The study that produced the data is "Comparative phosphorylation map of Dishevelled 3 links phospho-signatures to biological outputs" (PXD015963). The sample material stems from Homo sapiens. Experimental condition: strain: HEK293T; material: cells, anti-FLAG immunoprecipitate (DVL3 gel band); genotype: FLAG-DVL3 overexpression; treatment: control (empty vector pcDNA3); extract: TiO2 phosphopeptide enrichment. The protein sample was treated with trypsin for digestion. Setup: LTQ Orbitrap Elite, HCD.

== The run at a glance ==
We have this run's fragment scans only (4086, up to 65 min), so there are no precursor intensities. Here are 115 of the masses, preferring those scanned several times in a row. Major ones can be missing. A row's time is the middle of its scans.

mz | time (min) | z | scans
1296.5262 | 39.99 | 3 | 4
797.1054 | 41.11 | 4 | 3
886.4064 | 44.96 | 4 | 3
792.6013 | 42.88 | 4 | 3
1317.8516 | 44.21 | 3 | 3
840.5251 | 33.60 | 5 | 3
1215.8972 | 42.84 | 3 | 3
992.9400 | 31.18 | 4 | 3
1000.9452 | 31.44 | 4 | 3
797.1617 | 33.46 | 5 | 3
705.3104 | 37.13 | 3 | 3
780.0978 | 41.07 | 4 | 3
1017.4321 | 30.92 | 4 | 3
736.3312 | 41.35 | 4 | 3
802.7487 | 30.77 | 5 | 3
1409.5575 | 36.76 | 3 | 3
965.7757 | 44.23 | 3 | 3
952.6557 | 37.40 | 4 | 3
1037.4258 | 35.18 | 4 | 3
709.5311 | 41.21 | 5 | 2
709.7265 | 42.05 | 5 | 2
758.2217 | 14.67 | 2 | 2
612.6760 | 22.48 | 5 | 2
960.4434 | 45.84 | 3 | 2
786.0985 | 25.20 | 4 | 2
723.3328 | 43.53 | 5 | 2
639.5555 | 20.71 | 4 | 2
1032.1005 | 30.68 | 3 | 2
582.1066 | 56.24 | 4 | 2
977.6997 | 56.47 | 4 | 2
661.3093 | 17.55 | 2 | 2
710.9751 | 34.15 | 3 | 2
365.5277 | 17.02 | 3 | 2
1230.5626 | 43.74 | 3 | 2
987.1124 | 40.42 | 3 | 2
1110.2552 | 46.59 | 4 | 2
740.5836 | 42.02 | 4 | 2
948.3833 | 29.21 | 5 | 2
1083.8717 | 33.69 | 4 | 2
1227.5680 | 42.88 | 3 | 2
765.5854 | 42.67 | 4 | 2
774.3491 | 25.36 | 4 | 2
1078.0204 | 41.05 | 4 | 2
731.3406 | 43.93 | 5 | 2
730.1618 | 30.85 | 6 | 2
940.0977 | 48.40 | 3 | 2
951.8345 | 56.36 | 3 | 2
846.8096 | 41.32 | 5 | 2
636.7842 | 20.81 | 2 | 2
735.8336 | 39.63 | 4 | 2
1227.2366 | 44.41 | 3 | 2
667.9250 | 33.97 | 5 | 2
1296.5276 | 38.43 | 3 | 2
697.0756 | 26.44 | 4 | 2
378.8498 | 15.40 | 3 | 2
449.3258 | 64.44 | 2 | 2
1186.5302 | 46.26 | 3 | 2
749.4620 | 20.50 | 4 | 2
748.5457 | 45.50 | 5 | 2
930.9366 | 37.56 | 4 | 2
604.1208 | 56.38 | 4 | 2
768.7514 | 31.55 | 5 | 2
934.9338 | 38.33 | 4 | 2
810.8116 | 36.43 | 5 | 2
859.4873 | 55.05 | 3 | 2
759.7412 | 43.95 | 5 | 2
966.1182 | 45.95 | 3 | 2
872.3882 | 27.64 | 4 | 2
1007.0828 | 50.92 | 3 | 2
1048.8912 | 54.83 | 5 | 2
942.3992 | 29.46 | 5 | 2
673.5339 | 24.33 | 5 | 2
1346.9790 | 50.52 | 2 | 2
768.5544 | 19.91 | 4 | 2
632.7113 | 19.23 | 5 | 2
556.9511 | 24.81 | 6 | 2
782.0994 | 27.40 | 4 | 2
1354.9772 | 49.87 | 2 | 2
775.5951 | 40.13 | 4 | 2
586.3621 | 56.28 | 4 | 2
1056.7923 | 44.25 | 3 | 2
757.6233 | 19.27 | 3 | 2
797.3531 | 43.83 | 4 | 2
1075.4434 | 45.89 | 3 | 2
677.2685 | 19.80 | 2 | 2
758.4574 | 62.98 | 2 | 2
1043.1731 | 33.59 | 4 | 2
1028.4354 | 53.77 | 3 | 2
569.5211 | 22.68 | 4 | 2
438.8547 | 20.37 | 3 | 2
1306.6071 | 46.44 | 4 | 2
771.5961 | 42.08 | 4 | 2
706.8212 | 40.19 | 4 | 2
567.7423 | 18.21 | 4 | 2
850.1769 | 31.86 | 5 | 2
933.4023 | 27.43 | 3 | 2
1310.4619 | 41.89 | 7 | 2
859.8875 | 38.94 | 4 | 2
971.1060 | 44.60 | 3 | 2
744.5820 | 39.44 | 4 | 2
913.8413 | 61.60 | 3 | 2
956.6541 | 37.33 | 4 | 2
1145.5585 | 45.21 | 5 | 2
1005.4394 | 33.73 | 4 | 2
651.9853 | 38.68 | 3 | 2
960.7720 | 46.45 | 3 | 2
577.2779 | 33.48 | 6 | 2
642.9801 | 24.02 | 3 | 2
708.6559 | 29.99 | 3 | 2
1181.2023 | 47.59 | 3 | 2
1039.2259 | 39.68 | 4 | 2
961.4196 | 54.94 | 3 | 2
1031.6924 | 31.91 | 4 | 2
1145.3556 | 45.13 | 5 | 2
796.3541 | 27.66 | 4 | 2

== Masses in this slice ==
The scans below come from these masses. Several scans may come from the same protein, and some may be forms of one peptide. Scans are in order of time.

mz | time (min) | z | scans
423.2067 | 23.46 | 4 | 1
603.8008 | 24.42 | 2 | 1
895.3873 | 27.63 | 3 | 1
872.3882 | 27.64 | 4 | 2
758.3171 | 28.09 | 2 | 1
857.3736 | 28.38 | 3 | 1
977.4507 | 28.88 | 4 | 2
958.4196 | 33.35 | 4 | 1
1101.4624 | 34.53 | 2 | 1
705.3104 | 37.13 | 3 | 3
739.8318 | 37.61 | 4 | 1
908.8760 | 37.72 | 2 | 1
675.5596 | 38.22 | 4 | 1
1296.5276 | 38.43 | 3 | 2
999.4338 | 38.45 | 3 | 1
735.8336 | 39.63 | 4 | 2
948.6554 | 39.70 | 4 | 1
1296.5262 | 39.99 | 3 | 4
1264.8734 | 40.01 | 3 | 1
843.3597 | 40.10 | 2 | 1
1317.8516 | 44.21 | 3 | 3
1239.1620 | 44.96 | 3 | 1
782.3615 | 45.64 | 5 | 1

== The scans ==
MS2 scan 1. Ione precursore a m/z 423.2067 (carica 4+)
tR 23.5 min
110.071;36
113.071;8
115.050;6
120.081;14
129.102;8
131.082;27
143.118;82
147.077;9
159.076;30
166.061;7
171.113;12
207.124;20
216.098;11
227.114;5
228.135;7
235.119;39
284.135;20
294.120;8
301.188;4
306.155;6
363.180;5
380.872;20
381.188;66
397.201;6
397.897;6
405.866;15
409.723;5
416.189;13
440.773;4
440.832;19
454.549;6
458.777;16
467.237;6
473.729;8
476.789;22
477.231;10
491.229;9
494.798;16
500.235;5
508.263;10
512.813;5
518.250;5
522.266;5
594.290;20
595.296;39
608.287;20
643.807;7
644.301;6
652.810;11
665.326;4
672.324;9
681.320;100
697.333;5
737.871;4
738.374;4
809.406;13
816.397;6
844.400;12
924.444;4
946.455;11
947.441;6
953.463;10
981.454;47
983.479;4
Fragment ions: H immonium (110.07); internal GG (115.05); F immonium (120.08); a2+ (131.08); internal GI-CO (143.12); y2+ (147.08); b2+ (159.08); internal GI (171.11); internal HP-CO (207.12); b3+ (216.10); internal GGI (228.14); internal HP (235.12); y3+ (284.14); internal PHA (306.16); y4-H2O+ (363.18); y4+ (381.19); y11+++ (397.20); internal GDSR (416.19); y13+++ (454.55); y9++ (473.73); y5+ (518.25); y11++ (595.30); y12-H2O++ (643.81); y12-NH3++ (644.30); y12++ (652.81); y13++ (681.32); y9+ (946.46)
What it could be:
1. TGGIGDSRPPSFHPHAG - 0.99
Protein: Segment polarity protein dishevelled homolog DVL-3 (DVL3, Q92997)

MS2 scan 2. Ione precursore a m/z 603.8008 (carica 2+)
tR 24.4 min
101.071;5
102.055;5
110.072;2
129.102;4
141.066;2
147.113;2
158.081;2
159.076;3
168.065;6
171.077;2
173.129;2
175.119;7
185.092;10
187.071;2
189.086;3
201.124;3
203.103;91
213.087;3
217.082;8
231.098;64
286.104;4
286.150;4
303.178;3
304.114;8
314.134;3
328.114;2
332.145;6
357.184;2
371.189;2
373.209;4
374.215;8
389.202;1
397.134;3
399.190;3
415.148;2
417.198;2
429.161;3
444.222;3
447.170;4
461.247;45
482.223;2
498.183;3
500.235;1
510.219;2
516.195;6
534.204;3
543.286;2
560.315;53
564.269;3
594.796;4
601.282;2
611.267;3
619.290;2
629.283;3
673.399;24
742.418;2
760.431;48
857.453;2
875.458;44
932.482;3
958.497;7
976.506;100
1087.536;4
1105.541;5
Fragment ions: Q immonium (101.07); E immonium (102.06); internal SA-H2O (141.07); internal SA (159.08); internal SL-CO (173.13); y1+ (175.12); internal TD-CO (189.09); internal SL (201.12); a2+ (203.10); b2-H2O+ (213.09); internal TD (217.08); b2+ (231.10); internal TDS-H2O (286.10); y2-NH3+ (286.15); y2+ (303.18); internal TDS (304.11); b3-H2O+ (314.13); b3+ (332.15); y3-NH3+ (357.18); y3+ (374.22); internal TDSL (417.20); b4-H2O+ (429.16); y4-NH3+ (444.22); b4+ (447.17); y4+ (461.25); b5-H2O+ (516.20); b5+ (534.20); y5-NH3+ (543.29); y5+ (560.32); precursor-H2O++ (594.80); b6-H2O+ (629.28); y6+ (673.40); y7-H2O+ (742.42); y7+ (760.43); y8-H2O+ (857.45); y8+ (875.46); y9-H2O+ (958.50); y9+ (976.51); y10-H2O+ (1087.54); y10+ (1105.54)
What it could be:
1. TETDSLVSAQR - 0.99
Protein: Segment polarity protein dishevelled homolog DVL-3 (DVL3, Q92997)

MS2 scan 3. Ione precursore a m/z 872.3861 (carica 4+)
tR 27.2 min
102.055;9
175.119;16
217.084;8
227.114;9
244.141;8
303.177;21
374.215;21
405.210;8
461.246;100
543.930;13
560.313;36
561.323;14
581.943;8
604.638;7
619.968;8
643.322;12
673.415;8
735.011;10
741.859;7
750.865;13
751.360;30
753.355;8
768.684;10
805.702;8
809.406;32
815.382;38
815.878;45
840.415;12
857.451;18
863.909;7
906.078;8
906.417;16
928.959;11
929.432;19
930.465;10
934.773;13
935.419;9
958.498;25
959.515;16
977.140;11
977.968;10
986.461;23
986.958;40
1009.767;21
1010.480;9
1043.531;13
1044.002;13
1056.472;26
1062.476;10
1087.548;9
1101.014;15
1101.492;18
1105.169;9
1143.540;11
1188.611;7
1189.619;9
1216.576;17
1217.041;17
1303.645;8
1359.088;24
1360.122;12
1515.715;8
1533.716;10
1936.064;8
Against scan 2, this peptide measures about 2279.93 Da heavier. Recurring here: scan 2's y1+, y2+, y3+, y4+ and y5+.
Fragment ions: E immonium (102.06); y1+ (175.12); internal DT (217.08); b2-NH3+ (227.11); b2+ (244.14); y2+ (303.18); y3+ (374.22); b7++ (405.21); y4+ (461.25); b16+++ (543.93); y5+ (560.31); b17+++ (581.94); b13++ (643.32); b15-H2O++ (741.86); b15++ (750.87); b7+ (809.41); b16++ (815.38); b16++ iso1 (815.88); y8-H3PO4+ (857.45); b18++ (928.96); y9-H3PO4+ (958.50); b19++ (986.46); b19++ iso1 (986.96); b9+ (1043.53); y9+ (1056.47); y10-H3PO4+ (1087.55); y26-H3PO4++ (1359.09)
What it could be:
1. SRPPSFHPHAGGGSQENLDNDTETDS[Phospho]LVSAQR - 0.98
Protein: Segment polarity protein dishevelled homolog DVL-3 (DVL3, Q92997)

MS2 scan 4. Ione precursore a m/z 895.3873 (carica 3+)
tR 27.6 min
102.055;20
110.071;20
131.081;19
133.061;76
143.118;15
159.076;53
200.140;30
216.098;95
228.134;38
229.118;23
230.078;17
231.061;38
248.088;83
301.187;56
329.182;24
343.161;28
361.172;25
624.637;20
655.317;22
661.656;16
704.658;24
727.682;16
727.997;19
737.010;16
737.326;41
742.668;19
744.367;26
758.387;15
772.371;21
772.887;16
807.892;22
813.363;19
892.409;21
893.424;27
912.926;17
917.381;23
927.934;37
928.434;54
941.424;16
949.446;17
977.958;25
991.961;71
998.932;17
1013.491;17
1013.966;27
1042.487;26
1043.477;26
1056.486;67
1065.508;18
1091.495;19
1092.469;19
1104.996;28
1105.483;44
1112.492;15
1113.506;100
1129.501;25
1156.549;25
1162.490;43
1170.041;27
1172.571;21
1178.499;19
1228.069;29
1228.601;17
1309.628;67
Compared with scan 1, the neutral mass is about 994.34 Da heavier. The peaks in common include scan 1's b2+ and b3+. Shifted by that mass, divided by the ion's charge: scan 1's y11++ to 1092.47 (y20++ here), y13++ to 1178.50 (y22++ here).
Fragment ions: E immonium (102.06); H immonium (110.07); a2+ (131.08); y1+ (133.06); b2+ (159.08); internal NL-CO (200.14); b3+ (216.10); internal NL (228.13); internal LD (229.12); y2-H2O+ (230.08); y2-NH3+ (231.06); y2+ (248.09); a4+ (301.19); b4+ (329.18); y3-H2O+ (343.16); y3+ (361.17); b13++ (655.32); b8+ (744.37); b15++ (772.37); b16++ (807.89); b19++ (893.42); b20-H3PO4++ (927.93); b20-H3PO4++ iso1 (928.43); b21-H3PO4++ (991.96); y20-H3PO4++ (1043.48); b22-H3PO4++ (1056.49); y20++ (1092.47); b22++ (1105.48); b23-H3PO4++ (1113.51); y22-H3PO4++ (1129.50); b23++ (1162.49); b24-H3PO4++ (1170.04); b12+ (1172.57); y22++ (1178.50); b13+ (1309.63)
What it could be:
1. TGGIGDSRPPSFHPHAGGGS[Phospho]QENLDN - 0.99
Protein: Segment polarity protein dishevelled homolog DVL-3 (DVL3, Q92997)

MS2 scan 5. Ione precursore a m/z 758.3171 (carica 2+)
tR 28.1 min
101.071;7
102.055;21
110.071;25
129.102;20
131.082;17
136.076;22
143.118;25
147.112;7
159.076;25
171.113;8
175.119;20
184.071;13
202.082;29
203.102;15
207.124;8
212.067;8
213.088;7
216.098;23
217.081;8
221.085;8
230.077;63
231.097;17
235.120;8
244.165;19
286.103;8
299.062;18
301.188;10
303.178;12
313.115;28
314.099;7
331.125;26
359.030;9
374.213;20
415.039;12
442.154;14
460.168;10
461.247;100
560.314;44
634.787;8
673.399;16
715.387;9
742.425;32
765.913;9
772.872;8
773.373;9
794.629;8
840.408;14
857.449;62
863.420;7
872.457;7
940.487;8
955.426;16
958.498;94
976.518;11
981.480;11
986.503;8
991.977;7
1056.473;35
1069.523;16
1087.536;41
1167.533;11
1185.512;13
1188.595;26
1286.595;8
Against scan 3, the neutral mass is about 1970.90 Da lighter. Recurring here: that scan's y1+, y2+, y3+, y4+, y5+ and y9+.
Fragment ions: Q immonium (101.07); E immonium (102.06); internal SA-CO (131.08); internal SA (159.08); y1+ (175.12); a2+ (202.08); internal TE-CO (203.10); b2-H2O+ (212.07); internal TE-H2O (213.09); internal DT (217.08); b2+ (230.08); internal TE (231.10); y2+ (303.18); b3-H2O+ (313.12); b3-NH3+ (314.10); b3+ (331.13); y3+ (374.21); b4-H2O+ (442.15); b4+ (460.17); y4+ (461.25); y5+ (560.31); y6+ (673.40); y7-H3PO4+ (742.43); y8-H3PO4+ (857.45); y8+ (955.43); y9-H3PO4+ (958.50); y9+ (1056.47); y10-H3PO4+ (1087.54); y10+ (1185.51); y11-H3PO4+ (1188.60)
What it could be:
1. NDTETDS[Phospho]LVSAQR - 0.99
Protein: Segment polarity protein dishevelled homolog DVL-3 (DVL3, Q92997)

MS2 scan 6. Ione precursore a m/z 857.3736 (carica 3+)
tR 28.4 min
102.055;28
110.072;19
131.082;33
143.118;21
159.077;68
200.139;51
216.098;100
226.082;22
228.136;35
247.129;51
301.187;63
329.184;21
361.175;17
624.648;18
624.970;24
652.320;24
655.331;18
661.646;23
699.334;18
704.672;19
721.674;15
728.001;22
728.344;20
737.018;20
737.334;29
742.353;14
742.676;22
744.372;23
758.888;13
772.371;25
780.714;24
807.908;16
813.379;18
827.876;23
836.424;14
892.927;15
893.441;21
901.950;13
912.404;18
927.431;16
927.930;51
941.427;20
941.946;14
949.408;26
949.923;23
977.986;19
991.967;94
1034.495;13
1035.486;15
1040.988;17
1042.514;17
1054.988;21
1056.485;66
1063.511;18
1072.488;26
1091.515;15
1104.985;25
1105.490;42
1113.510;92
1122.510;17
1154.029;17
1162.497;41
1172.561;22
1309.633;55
Compared with scan 4, this peptide measures about 114.04 Da lighter. The peaks in common include that scan's b8+, b12+, b13+, b15++, b16++, b19++, b22++ and b23++. Shifted by that mass: scan 4's y3+ to 247.13 (y2+ here).
Fragment ions: E immonium (102.06); H immonium (110.07); a2+ (131.08); b2+ (159.08); internal NL-CO (200.14); b3+ (216.10); internal NL (228.14); y2+ (247.13); a4+ (301.19); b4+ (329.18); y3+ (361.18); b8+ (744.37); b15++ (772.37); b16++ (807.91); b17-NH3++ (827.88); b19++ (893.44); b20-H3PO4++ (927.93); b21-H3PO4++ (991.97); b22-H3PO4++ (1056.49); y21-H3PO4++ (1072.49); b22++ (1105.49); b23-H3PO4++ (1113.51); b23++ (1162.50); b12+ (1172.56); b13+ (1309.63)
What it could be:
1. TGGIGDSRPPSFHPHAGGGS[Phospho]QENLD - 0.99
Protein: Segment polarity protein dishevelled homolog DVL-3 (DVL3, Q92997)

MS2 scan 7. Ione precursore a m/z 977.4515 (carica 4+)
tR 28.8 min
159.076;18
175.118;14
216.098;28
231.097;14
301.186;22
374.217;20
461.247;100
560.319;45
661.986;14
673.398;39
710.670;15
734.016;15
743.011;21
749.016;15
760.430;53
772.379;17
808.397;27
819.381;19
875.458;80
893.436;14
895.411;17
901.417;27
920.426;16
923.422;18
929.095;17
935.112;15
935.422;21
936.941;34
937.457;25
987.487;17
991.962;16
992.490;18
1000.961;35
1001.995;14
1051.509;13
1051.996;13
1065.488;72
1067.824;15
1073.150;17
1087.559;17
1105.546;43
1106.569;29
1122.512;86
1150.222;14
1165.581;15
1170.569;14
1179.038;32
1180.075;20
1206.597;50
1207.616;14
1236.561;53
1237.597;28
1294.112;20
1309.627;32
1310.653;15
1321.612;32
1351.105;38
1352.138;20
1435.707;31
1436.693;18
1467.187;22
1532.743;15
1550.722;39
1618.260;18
Relative to scan 2, the neutral mass is about 2700.19 Da heavier. Shared peaks include scan 2's y1+, y3+, y4+, y5+, y6+, y7+, y8+ and y10+.
Fragment ions: b2+ (159.08); y1+ (175.12); b3+ (216.10); internal TE (231.10); y3+ (374.22); y4+ (461.25); y5+ (560.32); y6+ (673.40); b22+++ (710.67); y7+ (760.43); b15++ (772.38); y8+ (875.46); b19++ (893.44); b20++ (936.94); b21-H2O++ (991.96); b21++ (1000.96); b22++ (1065.49); y10+ (1105.55); b23++ (1122.51); b24++ (1179.04); y11+ (1206.60); b25++ (1236.56); b13+ (1309.63); y12+ (1321.61); b27++ (1351.11)
What it could be:
1. TGGIGDSRPPSFHPHAGGGSQENLDNDTETDSLVSAQR - 0.99
Protein: Segment polarity protein dishevelled homolog DVL-3 (DVL3, Q92997)

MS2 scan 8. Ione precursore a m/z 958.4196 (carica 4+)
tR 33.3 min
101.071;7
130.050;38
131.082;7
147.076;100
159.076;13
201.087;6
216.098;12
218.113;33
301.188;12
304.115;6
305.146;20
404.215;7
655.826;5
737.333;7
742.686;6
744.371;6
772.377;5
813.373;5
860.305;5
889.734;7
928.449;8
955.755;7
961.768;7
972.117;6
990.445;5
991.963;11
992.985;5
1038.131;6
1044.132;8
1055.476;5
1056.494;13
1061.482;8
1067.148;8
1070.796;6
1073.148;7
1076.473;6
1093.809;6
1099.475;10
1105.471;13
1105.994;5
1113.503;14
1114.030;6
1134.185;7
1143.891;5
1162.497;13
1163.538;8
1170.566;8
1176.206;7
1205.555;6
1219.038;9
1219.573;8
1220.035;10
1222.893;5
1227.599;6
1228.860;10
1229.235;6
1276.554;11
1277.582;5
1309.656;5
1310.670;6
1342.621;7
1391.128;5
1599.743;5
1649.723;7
Compared with scan 4, the neutral mass is about 1146.51 Da heavier. The peaks in common include scan 4's b2+, b3+, b8+, b15++, b22++ and b23++.
Fragment ions: Q immonium (101.07); y1-NH3+ (130.05); a2+ (131.08); y1+ (147.08); b2+ (159.08); y2-NH3+ (201.09); b3+ (216.10); y2+ (218.11); internal TDS (304.12); y3+ (305.15); y4+ (404.22); b8+ (744.37); b15++ (772.38); b21-H3PO4++ (991.96); b22-H3PO4++ (1056.49); b22++ (1105.47); b23-H3PO4++ (1113.50); b23++ (1162.50); b24++ (1219.04); b36+++ (1228.86); b25++ (1276.55)
What it could be:
1. TGGIGDSRPPSFHPHAGGGS[Phospho]QENLDNDTETDSLVSAQ - 0.80
2. something else - 0.20
Protein: Segment polarity protein dishevelled homolog DVL-3 (DVL3, Q92997), if the peptide is right

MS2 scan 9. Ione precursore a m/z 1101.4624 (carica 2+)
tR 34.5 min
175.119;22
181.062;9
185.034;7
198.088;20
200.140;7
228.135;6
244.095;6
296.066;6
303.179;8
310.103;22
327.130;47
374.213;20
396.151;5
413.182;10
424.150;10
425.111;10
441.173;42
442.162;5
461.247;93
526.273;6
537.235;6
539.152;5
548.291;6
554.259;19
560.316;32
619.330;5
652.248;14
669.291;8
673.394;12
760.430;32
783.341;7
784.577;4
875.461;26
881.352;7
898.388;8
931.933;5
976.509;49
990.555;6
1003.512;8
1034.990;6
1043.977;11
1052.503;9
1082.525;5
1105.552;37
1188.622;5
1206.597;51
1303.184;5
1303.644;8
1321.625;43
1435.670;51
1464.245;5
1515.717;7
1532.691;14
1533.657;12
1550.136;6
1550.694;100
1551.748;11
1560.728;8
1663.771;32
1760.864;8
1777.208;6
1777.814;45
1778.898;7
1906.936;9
Compared with scan 5, the neutral mass is about 686.29 Da heavier. The peaks in common include scan 5's y1+, y2+, y3+, y4+, y5+ and y6+.
Fragment ions: y1+ (175.12); b2-H3PO4+ (198.09); internal NL-CO (200.14); internal NL (228.14); internal EN (244.10); b2+ (296.07); y2+ (303.18); b3-H3PO4+ (327.13); y3+ (374.21); b3+ (425.11); b4-H3PO4+ (441.17); y4+ (461.25); b4+ (539.15); b5-H3PO4+ (554.26); y5+ (560.32); b6-H3PO4+ (669.29); y6+ (673.39); y7+ (760.43); y8+ (875.46); y9+ (976.51); y10+ (1105.55); y11+ (1206.60); y12+ (1321.63); y13+ (1435.67); y14-H2O+ (1532.69); y14-NH3+ (1533.66); y14+ (1550.69); y15+ (1663.77); y16+ (1777.81)
What it could be:
1. S[Phospho]QENLDNDTETDSLVSAQR - 0.99
Protein: Segment polarity protein dishevelled homolog DVL-3 (DVL3, Q92997)

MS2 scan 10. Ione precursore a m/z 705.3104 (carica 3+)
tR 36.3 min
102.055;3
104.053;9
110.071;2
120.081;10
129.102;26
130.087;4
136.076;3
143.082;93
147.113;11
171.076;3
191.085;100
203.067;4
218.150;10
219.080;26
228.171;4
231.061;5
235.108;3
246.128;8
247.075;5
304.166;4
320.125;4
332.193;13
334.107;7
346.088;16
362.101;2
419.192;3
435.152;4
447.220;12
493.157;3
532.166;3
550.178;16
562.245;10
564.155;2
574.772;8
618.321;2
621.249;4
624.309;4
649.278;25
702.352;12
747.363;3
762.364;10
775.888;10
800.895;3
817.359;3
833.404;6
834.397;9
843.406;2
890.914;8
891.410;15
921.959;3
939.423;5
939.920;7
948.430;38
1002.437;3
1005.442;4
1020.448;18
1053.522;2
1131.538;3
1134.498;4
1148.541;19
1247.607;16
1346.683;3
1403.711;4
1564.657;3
Fragment ions: E immonium (102.06); M immonium (104.05); F immonium (120.08); y1-H2O+ (129.10); y1-NH3+ (130.09); y1+ (147.11); a2+ (191.09); internal SD (203.07); y2+ (218.15); b2+ (219.08); internal VK (228.17); internal DD (231.06); internal MD (247.08); internal FGV (304.17); internal DFG (320.13); y3+ (332.19); b3+ (334.11); internal DDD (346.09); internal MDD (362.10); internal DFGV (419.19); internal DDFG (435.15); y4+ (447.22); internal DDDF (493.16); y5+ (562.25); b5+ (564.16); y10++ (574.77); y11++ (624.31); y6+ (649.28); y13++ (702.35); y7+ (762.36); y14++ (775.89); y15++ (833.40); y16++ (890.91); y8+ (891.41); y17-H2O++ (939.42); y17-NH3++ (939.92); y17++ (948.43); y9-H2O+ (1002.44); y18-NH3++ (1005.44); y9+ (1020.45); y10+ (1148.54); y11+ (1247.61); y12+ (1346.68); y13+ (1403.71)
What it could be:
1. SMDDDFGVVKEEISDDNAK - 0.99
Protein: Segment polarity protein dishevelled homolog DVL-3 (DVL3, Q92997)

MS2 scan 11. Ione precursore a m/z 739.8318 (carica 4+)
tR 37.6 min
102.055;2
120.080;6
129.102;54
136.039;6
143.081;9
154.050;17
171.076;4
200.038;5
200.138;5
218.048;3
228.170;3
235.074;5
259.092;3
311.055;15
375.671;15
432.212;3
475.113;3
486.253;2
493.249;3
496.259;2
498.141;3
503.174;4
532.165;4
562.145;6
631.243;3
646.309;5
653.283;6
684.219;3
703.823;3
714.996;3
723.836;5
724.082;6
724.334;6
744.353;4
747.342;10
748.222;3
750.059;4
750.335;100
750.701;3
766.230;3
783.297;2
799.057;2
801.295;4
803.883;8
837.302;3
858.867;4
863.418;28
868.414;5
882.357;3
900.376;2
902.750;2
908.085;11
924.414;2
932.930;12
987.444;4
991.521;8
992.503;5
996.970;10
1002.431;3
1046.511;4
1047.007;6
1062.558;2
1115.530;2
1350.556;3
Fragment ions: E immonium (102.06); F immonium (120.08); b2-CH4SO+ (171.08); internal AK (200.14); internal VK (228.17); b2+ (235.07); internal EE (259.09); y6++ (375.67); y7++ (432.21); internal M[Oxidation]DDD[Dehydrated] (475.11); internal VKEE (486.25); y4+ (493.25); y8++ (496.26); b5+ (562.15); y11++ (646.31); y5+ (653.28); y12++ (703.82); precursor-CH4SO++++ (723.84); precursor-CH4SO++++ iso1 (724.08); precursor-CH4SO++++ iso2 (724.33); y13++ (747.34); b7-H2O+ (748.22); y6+ (750.34); b7+ (766.23); y21+++ (799.06); y14++ (803.88); y7+ (863.42); y15++ (868.41); b16-NH3++ (882.36); b9-CH4SO+ (900.38); y24+++ (908.09); y16-NH3++ (924.41); y16++ (932.93); y8+ (991.52); y17++ (996.97); y18++ (1046.51); y18++ iso1 (1047.01); y9+ (1062.56); y20-H2O++ (1115.53); b12+ (1350.56)
What it could be:
1. SM[Oxidation]DDD[Dehydrated]FGVVKEEISDDNAKLPC[Carbamidomethyl]FNGR - 0.30
2. SM[Oxidation]D[Dehydrated]DDFGVVKEEISDDNAKLPC[Carbamidomethyl]FNGR - 0.30
3. SM[Oxidation]DD[Dehydrated]DFGVVKEEISDDNAKLPC[Carbamidomethyl]FNGR - 0.30
The fragments leave the site open.
Protein: Segment polarity protein dishevelled homolog DVL-3 (DVL3, Q92997)

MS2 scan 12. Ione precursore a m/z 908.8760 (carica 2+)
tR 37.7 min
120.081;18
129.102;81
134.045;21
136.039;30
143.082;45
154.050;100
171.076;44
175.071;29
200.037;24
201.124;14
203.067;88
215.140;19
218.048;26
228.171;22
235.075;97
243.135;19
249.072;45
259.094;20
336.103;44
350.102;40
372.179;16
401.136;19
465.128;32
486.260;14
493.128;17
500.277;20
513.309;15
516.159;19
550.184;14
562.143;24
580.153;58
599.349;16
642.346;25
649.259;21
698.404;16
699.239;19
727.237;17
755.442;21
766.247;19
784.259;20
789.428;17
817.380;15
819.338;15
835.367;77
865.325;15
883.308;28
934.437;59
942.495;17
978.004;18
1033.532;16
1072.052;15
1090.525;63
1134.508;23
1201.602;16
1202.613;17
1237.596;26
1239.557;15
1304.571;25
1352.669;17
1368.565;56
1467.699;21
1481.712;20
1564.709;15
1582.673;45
Fragment ions: F immonium (120.08); y1+ (134.05); b2-CH4SO+ (171.08); internal SD-CO (175.07); internal IS (201.12); internal SD (203.07); internal EI-CO (215.14); internal VK (228.17); b2+ (235.08); internal EI (243.14); y2+ (249.07); internal EE (259.09); y3+ (336.10); b3+ (350.10); internal EEI (372.18); b4+ (465.13); b5-CH4SO+ (516.16); b5-H2O+ (562.14); b5+ (580.15); y7+ (835.37); b8+ (883.31); y8+ (934.44); y10+ (1090.53); y11+ (1237.60); b12-CH4SO+ (1304.57); b12+ (1368.57); y14+ (1582.67)
What it could be:
1. SM[Oxidation]DDDFGVVKEEISDD - 0.99
Protein: Segment polarity protein dishevelled homolog DVL-3 (DVL3, Q92997)

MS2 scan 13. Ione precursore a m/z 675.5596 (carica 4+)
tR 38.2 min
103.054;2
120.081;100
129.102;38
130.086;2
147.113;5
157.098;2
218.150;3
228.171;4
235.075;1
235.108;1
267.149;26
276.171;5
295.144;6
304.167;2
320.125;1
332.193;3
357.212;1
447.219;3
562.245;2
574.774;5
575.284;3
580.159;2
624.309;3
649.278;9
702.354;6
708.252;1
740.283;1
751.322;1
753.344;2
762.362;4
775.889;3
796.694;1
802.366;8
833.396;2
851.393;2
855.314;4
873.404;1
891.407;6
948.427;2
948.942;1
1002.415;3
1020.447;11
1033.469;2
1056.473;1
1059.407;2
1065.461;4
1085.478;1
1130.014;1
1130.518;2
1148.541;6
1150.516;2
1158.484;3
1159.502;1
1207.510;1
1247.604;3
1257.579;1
Against scan 10, the neutral mass is about 585.30 Da heavier. Shared peaks include that scan's y10+, y10++, y11+, y11++, y13++, y14++, y15++ and y17++.
Fragment ions: F immonium (120.08); y1-H2O+ (129.10); y1-NH3+ (130.09); y1+ (147.11); internal GV (157.10); y2+ (218.15); internal VK (228.17); internal SM[Oxidation] (235.08); a2+ (267.15); internal FK (276.17); b2+ (295.14); internal FGV (304.17); internal DFG (320.13); y3+ (332.19); internal VKE (357.21); y4+ (447.22); y5+ (562.25); y10++ (574.77); y11++ (624.31); y6+ (649.28); y13++ (702.35); y20+++ (753.34); y7+ (762.36); y14++ (775.89); y21+++ (802.37); y15++ (833.40); y22+++ (851.39); y8+ (891.41); y17++ (948.43); y9+ (1020.45); y19-CH4SO++ (1033.47); y19++ (1065.46); y10+ (1148.54); y11+ (1247.60)
What it could be:
1. FFFKSM[Oxidation]DDDFGVVKEEISDDNAK - 0.99
Protein: Segment polarity protein dishevelled homolog DVL-3 (DVL3, Q92997)

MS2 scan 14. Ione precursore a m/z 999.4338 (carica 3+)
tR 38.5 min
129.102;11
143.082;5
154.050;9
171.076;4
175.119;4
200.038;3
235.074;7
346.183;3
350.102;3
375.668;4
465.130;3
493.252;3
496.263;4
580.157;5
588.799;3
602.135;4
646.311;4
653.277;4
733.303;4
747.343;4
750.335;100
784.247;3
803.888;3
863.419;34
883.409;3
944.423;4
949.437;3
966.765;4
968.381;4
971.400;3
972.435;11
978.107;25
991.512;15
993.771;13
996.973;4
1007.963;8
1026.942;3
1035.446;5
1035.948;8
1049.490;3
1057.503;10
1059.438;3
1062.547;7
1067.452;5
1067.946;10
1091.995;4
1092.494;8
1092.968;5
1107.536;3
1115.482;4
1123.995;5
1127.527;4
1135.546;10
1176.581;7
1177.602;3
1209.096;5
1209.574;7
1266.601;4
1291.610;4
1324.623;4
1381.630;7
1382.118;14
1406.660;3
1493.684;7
Compared with scan 12, this peptide measures about 1179.54 Da heavier. The peaks in common include that scan's b2+, b3+, b4+ and b5+.
Fragment ions: b2-CH4SO+ (171.08); y1+ (175.12); b2+ (235.07); y3+ (346.18); b3+ (350.10); y6++ (375.67); b4+ (465.13); y4+ (493.25); y8++ (496.26); b5+ (580.16); y10++ (588.80); y11++ (646.31); y5+ (653.28); y6-NH3+ (733.30); y13++ (747.34); y6+ (750.34); b7+ (784.25); y14++ (803.89); y7+ (863.42); precursor-CH4SO+++ (978.11); y8+ (991.51); precursor-NH3+++ (993.77); y17++ (1007.96); y18++ (1057.50); y9+ (1062.55); b19++ (1067.45); b19++ iso1 (1067.95); b20-NH3++ (1115.48); b20++ (1124.00); y20++ (1135.55); y10+ (1176.58); y21++ (1209.10); y22++ (1266.60); y11+ (1291.61); y24++ (1381.63); y12+ (1406.66); y13+ (1493.68)
What it could be:
1. SM[Oxidation]DDDFGVVKEEISDDNAKLPC[Carbamidomethyl]FNGR with a sodium ion in place of a proton (+21.982 Da) (unlocalised) - 0.90
Protein: Segment polarity protein dishevelled homolog DVL-3 (DVL3, Q92997)

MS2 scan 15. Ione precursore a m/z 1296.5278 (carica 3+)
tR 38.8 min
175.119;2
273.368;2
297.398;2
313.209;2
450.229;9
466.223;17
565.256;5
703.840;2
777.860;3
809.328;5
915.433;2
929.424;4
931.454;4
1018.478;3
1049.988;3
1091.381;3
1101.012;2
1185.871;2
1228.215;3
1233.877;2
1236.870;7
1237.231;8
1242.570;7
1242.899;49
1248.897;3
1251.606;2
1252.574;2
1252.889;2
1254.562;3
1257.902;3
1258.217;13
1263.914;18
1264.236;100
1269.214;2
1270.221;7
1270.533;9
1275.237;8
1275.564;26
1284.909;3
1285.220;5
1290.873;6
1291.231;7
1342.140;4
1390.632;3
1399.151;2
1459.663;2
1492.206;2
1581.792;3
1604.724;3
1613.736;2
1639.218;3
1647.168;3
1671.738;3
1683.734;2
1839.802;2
Fragment ions: y1+ (175.12); b2+ (313.21); y4+ (450.23); b8++ (466.22); y5+ (565.26); b13++ (703.84); y7+ (809.33); b8+ (931.45); b9+ (1018.48); b19++ (1049.99); b12-H2O+ (1275.56); precursor-NH3+++ (1290.87); b17-NH3+ (1839.80)
What it could be:
1. RREPGGYDSSSTLM[Oxidation]SSELETTSFFDS[Phospho]DEDDSTSR - 0.40
2. RREPGGYDSSSTLM[Oxidation]SSELETTS[Phospho]FFDSDEDDSTSR - 0.15
3. RREPGGYDSSSTLM[Oxidation]SSELETT[Phospho]SFFDSDEDDSTSR - 0.10
4. RREPGGYDSSSTLM[Oxidation]SSELET[Phospho]TSFFDSDEDDSTSR - 0.10
5. something else - 0.25
The fragments leave the site open.
Protein: Segment polarity protein dishevelled homolog DVL-3 (DVL3, Q92997), if the peptide is right

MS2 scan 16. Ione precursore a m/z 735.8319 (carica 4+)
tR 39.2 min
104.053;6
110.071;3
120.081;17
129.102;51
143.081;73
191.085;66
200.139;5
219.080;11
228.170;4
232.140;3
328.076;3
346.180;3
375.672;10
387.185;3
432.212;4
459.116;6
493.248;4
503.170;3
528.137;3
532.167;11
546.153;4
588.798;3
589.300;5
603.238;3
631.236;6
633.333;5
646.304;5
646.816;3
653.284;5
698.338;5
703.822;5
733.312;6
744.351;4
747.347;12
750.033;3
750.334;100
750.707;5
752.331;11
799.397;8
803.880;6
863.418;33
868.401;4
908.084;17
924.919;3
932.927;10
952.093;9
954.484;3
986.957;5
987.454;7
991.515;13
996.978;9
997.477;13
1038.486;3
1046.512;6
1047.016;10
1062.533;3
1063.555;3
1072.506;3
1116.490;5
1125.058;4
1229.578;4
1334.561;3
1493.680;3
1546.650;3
Fragment ions: M immonium (104.05); F immonium (120.08); a2+ (191.09); internal AK (200.14); b2+ (219.08); internal VK (228.17); y2+ (232.14); internal D[Dehydrated]DD (328.08); y3+ (346.18); y6++ (375.67); internal KEE (387.19); y7++ (432.21); internal MD[Dehydrated]DD (459.12); y4+ (493.25); b5-H2O+ (528.14); b5+ (546.15); y10++ (588.80); y10++ iso1 (589.30); y11++ (646.30); y5+ (653.28); y12++ (703.82); y6-NH3+ (733.31); y13++ (747.35); y20+++ (750.03); y6+ (750.33); y14++ (803.88); y7+ (863.42); y15++ (868.40); y24+++ (908.08); y16++ (932.93); y8+ (991.52); y17++ (996.98); y17++ iso1 (997.48); y18++ (1046.51); y18++ iso1 (1047.02); y9+ (1062.53); b12+ (1334.56); y13+ (1493.68)
What it could be:
1. SMD[Dehydrated]DDFGVVKEEISDDNAKLPC[Carbamidomethyl]FNGR - 0.30
2. SMDDD[Dehydrated]FGVVKEEISDDNAKLPC[Carbamidomethyl]FNGR - 0.30
3. SMDD[Dehydrated]DFGVVKEEISDDNAKLPC[Carbamidomethyl]FNGR - 0.30
The fragments leave the site open.
Protein: Segment polarity protein dishevelled homolog DVL-3 (DVL3, Q92997)

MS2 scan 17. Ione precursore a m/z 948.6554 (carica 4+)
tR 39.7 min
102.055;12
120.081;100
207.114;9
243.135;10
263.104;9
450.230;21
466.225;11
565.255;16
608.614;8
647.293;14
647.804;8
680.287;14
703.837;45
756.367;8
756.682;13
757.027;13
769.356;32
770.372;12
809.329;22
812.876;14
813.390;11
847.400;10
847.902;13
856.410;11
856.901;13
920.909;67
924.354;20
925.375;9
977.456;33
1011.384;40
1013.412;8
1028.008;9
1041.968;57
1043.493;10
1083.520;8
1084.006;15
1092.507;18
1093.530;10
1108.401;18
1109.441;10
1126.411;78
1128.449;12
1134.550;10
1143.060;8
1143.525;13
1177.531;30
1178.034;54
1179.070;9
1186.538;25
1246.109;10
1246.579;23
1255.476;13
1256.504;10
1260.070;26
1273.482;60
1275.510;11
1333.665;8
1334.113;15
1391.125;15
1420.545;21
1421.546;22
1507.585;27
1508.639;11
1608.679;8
Fragment ions: E immonium (102.06); F immonium (120.08); internal EL (243.14); internal FD (263.10); y4+ (450.23); b8++ (466.23); y5+ (565.26); b12++ (647.29); y6+ (680.29); b13++ (703.84); b14++ (769.36); y7+ (809.33); b15++ (812.88); b17++ (920.91); y8+ (924.35); b18++ (977.46); y9+ (1011.38); b19++ (1041.97); b20++ (1092.51); y10-H2O+ (1108.40); y10+ (1126.41); b22-H2O++ (1177.53); b22-NH3++ (1178.03); b22++ (1186.54); y11-H2O+ (1255.48); b23++ (1260.07); y11+ (1273.48); b25++ (1391.13); y12+ (1420.55); y12+ iso1 (1421.55); y13+ (1507.59)
What it could be:
1. RREPGGYDSSSTLMSSELETTSFFDSDEDDSTSR - 0.99
Protein: Segment polarity protein dishevelled homolog DVL-3 (DVL3, Q92997)

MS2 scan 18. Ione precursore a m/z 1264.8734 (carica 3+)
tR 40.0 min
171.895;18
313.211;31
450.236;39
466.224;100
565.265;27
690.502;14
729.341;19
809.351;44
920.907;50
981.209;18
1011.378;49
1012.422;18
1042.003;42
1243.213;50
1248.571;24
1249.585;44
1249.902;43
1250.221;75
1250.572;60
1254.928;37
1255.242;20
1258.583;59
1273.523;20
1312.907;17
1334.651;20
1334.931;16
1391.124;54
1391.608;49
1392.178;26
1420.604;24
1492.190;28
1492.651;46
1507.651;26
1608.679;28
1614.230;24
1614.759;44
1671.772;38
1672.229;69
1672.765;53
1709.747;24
Fragment ions: b2+ (313.21); y4+ (450.24); b8++ (466.22); y5+ (565.27); b17++ (920.91); y9+ (1011.38); b25++ (1391.12)
What it could be:
1. RREPGGYDSSSTLMSSELETTSFFDSDEDDSTSR selected as M+1 - 0.60
2. something else - 0.40
Protein: Segment polarity protein dishevelled homolog DVL-3 (DVL3, Q92997), if the peptide is right

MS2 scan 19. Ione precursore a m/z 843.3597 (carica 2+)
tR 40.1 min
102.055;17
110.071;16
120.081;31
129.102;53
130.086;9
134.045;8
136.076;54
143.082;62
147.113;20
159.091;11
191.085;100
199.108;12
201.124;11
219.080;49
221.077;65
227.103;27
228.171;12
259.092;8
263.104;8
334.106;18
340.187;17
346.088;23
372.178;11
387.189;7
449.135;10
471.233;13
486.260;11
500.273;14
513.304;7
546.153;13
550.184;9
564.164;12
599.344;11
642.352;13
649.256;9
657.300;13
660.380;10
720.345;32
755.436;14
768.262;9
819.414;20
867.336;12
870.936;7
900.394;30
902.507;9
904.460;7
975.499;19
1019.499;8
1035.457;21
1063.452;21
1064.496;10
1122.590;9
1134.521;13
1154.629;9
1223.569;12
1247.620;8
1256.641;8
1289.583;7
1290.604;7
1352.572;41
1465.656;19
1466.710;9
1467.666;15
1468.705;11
Relative to scan 10, this peptide measures about 428.20 Da lighter. Shared peaks include scan 10's b2+, b3+ and b5+. Shifted by that mass: scan 10's y5+ to 134.05 (y1+ here), y6+ to 221.08 (y2+ here), y10+ to 720.35 (y6+ here), y11+ to 819.41 (y7+ here), y13+ to 975.50 (y9+ here).
Fragment ions: E immonium (102.06); F immonium (120.08); y1+ (134.05); a2+ (191.09); internal IS (201.12); b2+ (219.08); y2+ (221.08); internal VK (228.17); internal EE (259.09); internal DF (263.10); b3+ (334.11); internal DDD (346.09); internal EEI (372.18); internal KEE (387.19); b4+ (449.14); internal VKEE (486.26); internal KEEI (500.27); b5-H2O+ (546.15); b5+ (564.16); y6+ (720.35); b7+ (768.26); y7+ (819.41); b8+ (867.34); y9+ (975.50); y10+ (1122.59); b12+ (1352.57); b13+ (1465.66); y13+ (1467.67)
What it could be:
1. SMDDDFGVVKEEISD - 0.99
Protein: Segment polarity protein dishevelled homolog DVL-3 (DVL3, Q92997)

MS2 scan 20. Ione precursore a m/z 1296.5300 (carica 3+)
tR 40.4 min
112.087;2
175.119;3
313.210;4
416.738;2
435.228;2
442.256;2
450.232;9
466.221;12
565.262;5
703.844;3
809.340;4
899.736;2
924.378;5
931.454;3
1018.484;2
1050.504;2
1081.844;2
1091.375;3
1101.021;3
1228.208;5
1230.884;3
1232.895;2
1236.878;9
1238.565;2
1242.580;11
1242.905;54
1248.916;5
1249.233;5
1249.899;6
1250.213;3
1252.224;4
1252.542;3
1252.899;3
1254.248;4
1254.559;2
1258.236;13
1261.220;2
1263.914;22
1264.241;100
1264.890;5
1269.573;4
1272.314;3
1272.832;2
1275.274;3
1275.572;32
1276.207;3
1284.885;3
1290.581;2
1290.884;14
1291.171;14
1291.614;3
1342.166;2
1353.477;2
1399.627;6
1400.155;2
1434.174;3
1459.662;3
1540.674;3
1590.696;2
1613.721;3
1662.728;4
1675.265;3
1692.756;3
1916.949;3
Compared with scan 17, the neutral mass is about 95.98 Da heavier. Shared peaks include scan 17's b8++, b13++, y4+, y5+ and y7+.
Fragment ions: R-NH3 immonium (112.09); y1+ (175.12); b2+ (313.21); b3+ (442.26); y4+ (450.23); b8++ (466.22); y5+ (565.26); b13++ (703.84); y7+ (809.34); y8+ (924.38); b8+ (931.45); b9+ (1018.48); y9+ (1091.38); b12-H2O+ (1275.57); precursor-NH3+++ (1290.88); y11+ (1353.48)
What it could be:
1. RREPGGYDSSSTLM[Oxidation]SSELETTSFFDS[Phospho]DEDDSTSR - 0.80
2. something else - 0.20
Protein: Segment polarity protein dishevelled homolog DVL-3 (DVL3, Q92997), if the peptide is right

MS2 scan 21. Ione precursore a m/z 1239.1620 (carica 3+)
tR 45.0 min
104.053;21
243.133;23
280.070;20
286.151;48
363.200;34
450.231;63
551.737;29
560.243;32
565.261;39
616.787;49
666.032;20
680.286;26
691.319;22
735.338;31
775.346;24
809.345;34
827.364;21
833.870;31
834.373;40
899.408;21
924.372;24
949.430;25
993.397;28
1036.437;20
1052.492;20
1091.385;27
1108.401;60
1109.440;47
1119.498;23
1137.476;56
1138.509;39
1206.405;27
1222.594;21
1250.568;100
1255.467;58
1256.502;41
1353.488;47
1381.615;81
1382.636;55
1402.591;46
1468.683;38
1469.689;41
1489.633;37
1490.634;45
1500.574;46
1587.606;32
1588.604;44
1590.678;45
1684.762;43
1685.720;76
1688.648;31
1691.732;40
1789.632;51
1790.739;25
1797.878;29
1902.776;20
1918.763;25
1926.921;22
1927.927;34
Compared with scan 17, the neutral mass is about 76.13 Da lighter. Recurring here: scan 17's y4+, y5+, y6+ and y8+.
Fragment ions: M immonium (104.05); b2+ (286.15); y3+ (363.20); y4+ (450.23); b11-H2O++ (560.24); y5+ (565.26); b12-H2O++ (616.79); y6+ (680.29); b13++ (691.32); b7+ (775.35); b16-H2O++ (833.87); b16-H2O++ iso1 (834.37); b17++ (899.41); y8+ (924.37); b10+ (1036.44); y10-H3PO4+ (1108.40); b11+ (1137.48); b12+ (1250.57); y11-H3PO4+ (1255.47); b13+ (1381.62); y15+ (1789.63)
What it could be:
1. REPGGYDSSSTLMSSELETTSFFDS[Phospho]DEDDSTSR - 0.90
Protein: Segment polarity protein dishevelled homolog DVL-3 (DVL3, Q92997)

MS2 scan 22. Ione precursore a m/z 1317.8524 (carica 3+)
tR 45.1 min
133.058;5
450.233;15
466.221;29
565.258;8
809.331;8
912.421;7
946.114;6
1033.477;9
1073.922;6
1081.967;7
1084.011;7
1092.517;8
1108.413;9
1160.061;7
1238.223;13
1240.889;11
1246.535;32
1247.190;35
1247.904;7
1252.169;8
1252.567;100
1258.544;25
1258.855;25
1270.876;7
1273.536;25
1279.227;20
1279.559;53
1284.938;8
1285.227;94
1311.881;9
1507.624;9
Fragment ions: nothing assigned
What it could be: not identified

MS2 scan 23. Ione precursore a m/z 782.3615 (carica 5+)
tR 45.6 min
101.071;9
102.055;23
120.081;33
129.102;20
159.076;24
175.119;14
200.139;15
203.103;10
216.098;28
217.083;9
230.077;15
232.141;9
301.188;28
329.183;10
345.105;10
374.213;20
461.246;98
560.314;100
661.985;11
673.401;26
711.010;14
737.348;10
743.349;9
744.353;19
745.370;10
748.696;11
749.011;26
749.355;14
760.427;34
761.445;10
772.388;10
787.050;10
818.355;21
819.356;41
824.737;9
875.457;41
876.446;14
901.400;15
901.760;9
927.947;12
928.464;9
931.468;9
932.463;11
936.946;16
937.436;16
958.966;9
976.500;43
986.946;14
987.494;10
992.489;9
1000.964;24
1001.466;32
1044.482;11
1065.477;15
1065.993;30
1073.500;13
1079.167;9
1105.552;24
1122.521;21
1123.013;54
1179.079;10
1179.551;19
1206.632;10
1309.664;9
Fragment ions: Q immonium (101.07); E immonium (102.06); F immonium (120.08); b2+ (159.08); y1+ (175.12); b3+ (216.10); internal DT (217.08); internal DN (230.08); a4+ (301.19); b4+ (329.18); internal DND (345.11); y3+ (374.21); y4+ (461.25); y5+ (560.31); y6+ (673.40); b8+ (744.35); y7+ (760.43); b15++ (772.39); y8+ (875.46); b20-H2O++ (927.95); b20++ (936.95); y9+ (976.50); b21++ (1000.96); b21++ iso1 (1001.47); b22++ (1065.48); y10+ (1105.55); b23++ (1122.52); b23++ iso1 (1123.01)
What it could be:
1. TGGIGDSRPPSFHPHAGGGSQENLDNDTETDSLVSAQR selected as M+1 - 0.40
2. TGGIGDSRPPSFHPHAGGGSQ[Deamidated]ENLDNDTETDSLVSAQR - 0.20
3. TGGIGDSRPPSFHPHAGGGSQEN[Deamidated]LDNDTETDSLVSAQR - 0.20
4. something else - 0.20
Protein: Segment polarity protein dishevelled homolog DVL-3 (DVL3, Q92997), if the peptide is right

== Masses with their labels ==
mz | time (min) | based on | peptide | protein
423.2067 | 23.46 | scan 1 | TGGIGDSRPPSFHPHAG | DVL3
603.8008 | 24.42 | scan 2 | TETDSLVSAQR | DVL3
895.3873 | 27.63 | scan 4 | TGGIGDSRPPSFHPHAGGGS[Phospho]QENLDN | DVL3
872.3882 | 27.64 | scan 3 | SRPPSFHPHAGGGSQENLDNDTETDS[Phospho]LVSAQR | DVL3
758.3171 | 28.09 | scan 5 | NDTETDS[Phospho]LVSAQR | DVL3
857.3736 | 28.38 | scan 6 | TGGIGDSRPPSFHPHAGGGS[Phospho]QENLD | DVL3
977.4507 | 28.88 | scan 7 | TGGIGDSRPPSFHPHAGGGSQENLDNDTETDSLVSAQR | DVL3
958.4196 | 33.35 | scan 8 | TGGIGDSRPPSFHPHAGGGS[Phospho]QENLDNDTETDSLVSAQ (uncertain) | DVL3, if the peptide is right
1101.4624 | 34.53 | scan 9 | S[Phospho]QENLDNDTETDSLVSAQR | DVL3
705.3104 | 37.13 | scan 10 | SMDDDFGVVKEEISDDNAK | DVL3
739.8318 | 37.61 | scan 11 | SM[Oxidation]DDD[Dehydrated]FGVVKEEISDDNAKLPC[Carbamidomethyl]FNGR (site uncertain) | DVL3
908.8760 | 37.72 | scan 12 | SM[Oxidation]DDDFGVVKEEISDD | DVL3
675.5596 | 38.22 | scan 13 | FFFKSM[Oxidation]DDDFGVVKEEISDDNAK | DVL3
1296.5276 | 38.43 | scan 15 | RREPGGYDSSSTLM[Oxidation]SSELETTSFFDS[Phospho]DEDDSTSR (only a guess) | DVL3, if the peptide is right
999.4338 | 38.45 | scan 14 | SM[Oxidation]DDDFGVVKEEISDDNAKLPC[Carbamidomethyl]FNGR plus a sodium ion in place of a proton (+21.982 Da), site not determined | DVL3
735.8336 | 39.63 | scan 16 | SMD[Dehydrated]DDFGVVKEEISDDNAKLPC[Carbamidomethyl]FNGR (site uncertain) | DVL3
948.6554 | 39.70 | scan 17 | RREPGGYDSSSTLMSSELETTSFFDSDEDDSTSR | DVL3
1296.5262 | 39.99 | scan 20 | RREPGGYDSSSTLM[Oxidation]SSELETTSFFDS[Phospho]DEDDSTSR (uncertain) | DVL3, if the peptide is right
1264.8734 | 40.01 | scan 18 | RREPGGYDSSSTLMSSELETTSFFDSDEDDSTSR selected as M+1 (uncertain) | DVL3, if the peptide is right
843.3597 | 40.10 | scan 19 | SMDDDFGVVKEEISD | DVL3
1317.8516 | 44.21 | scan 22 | unknown | -
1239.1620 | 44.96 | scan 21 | REPGGYDSSSTLMSSELETTSFFDS[Phospho]DEDDSTSR | DVL3
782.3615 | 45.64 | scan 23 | TGGIGDSRPPSFHPHAGGGSQENLDNDTETDSLVSAQR selected as M+1 (only a guess) | DVL3, if the peptide is right

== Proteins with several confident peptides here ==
- Scans 1, 2, 3, 4, 5, 6, 7, 9, 10, 11, 12, 13, 14, 16, 17, 19 and 21: 15 peptides of Segment polarity protein dishevelled homolog DVL-3 (DVL3, Q92997). These scans cover residues 44-73, 106-143 and 167-200 of its 716 residues. Scans 8, 15, 18, 20 and 23 may belong here too.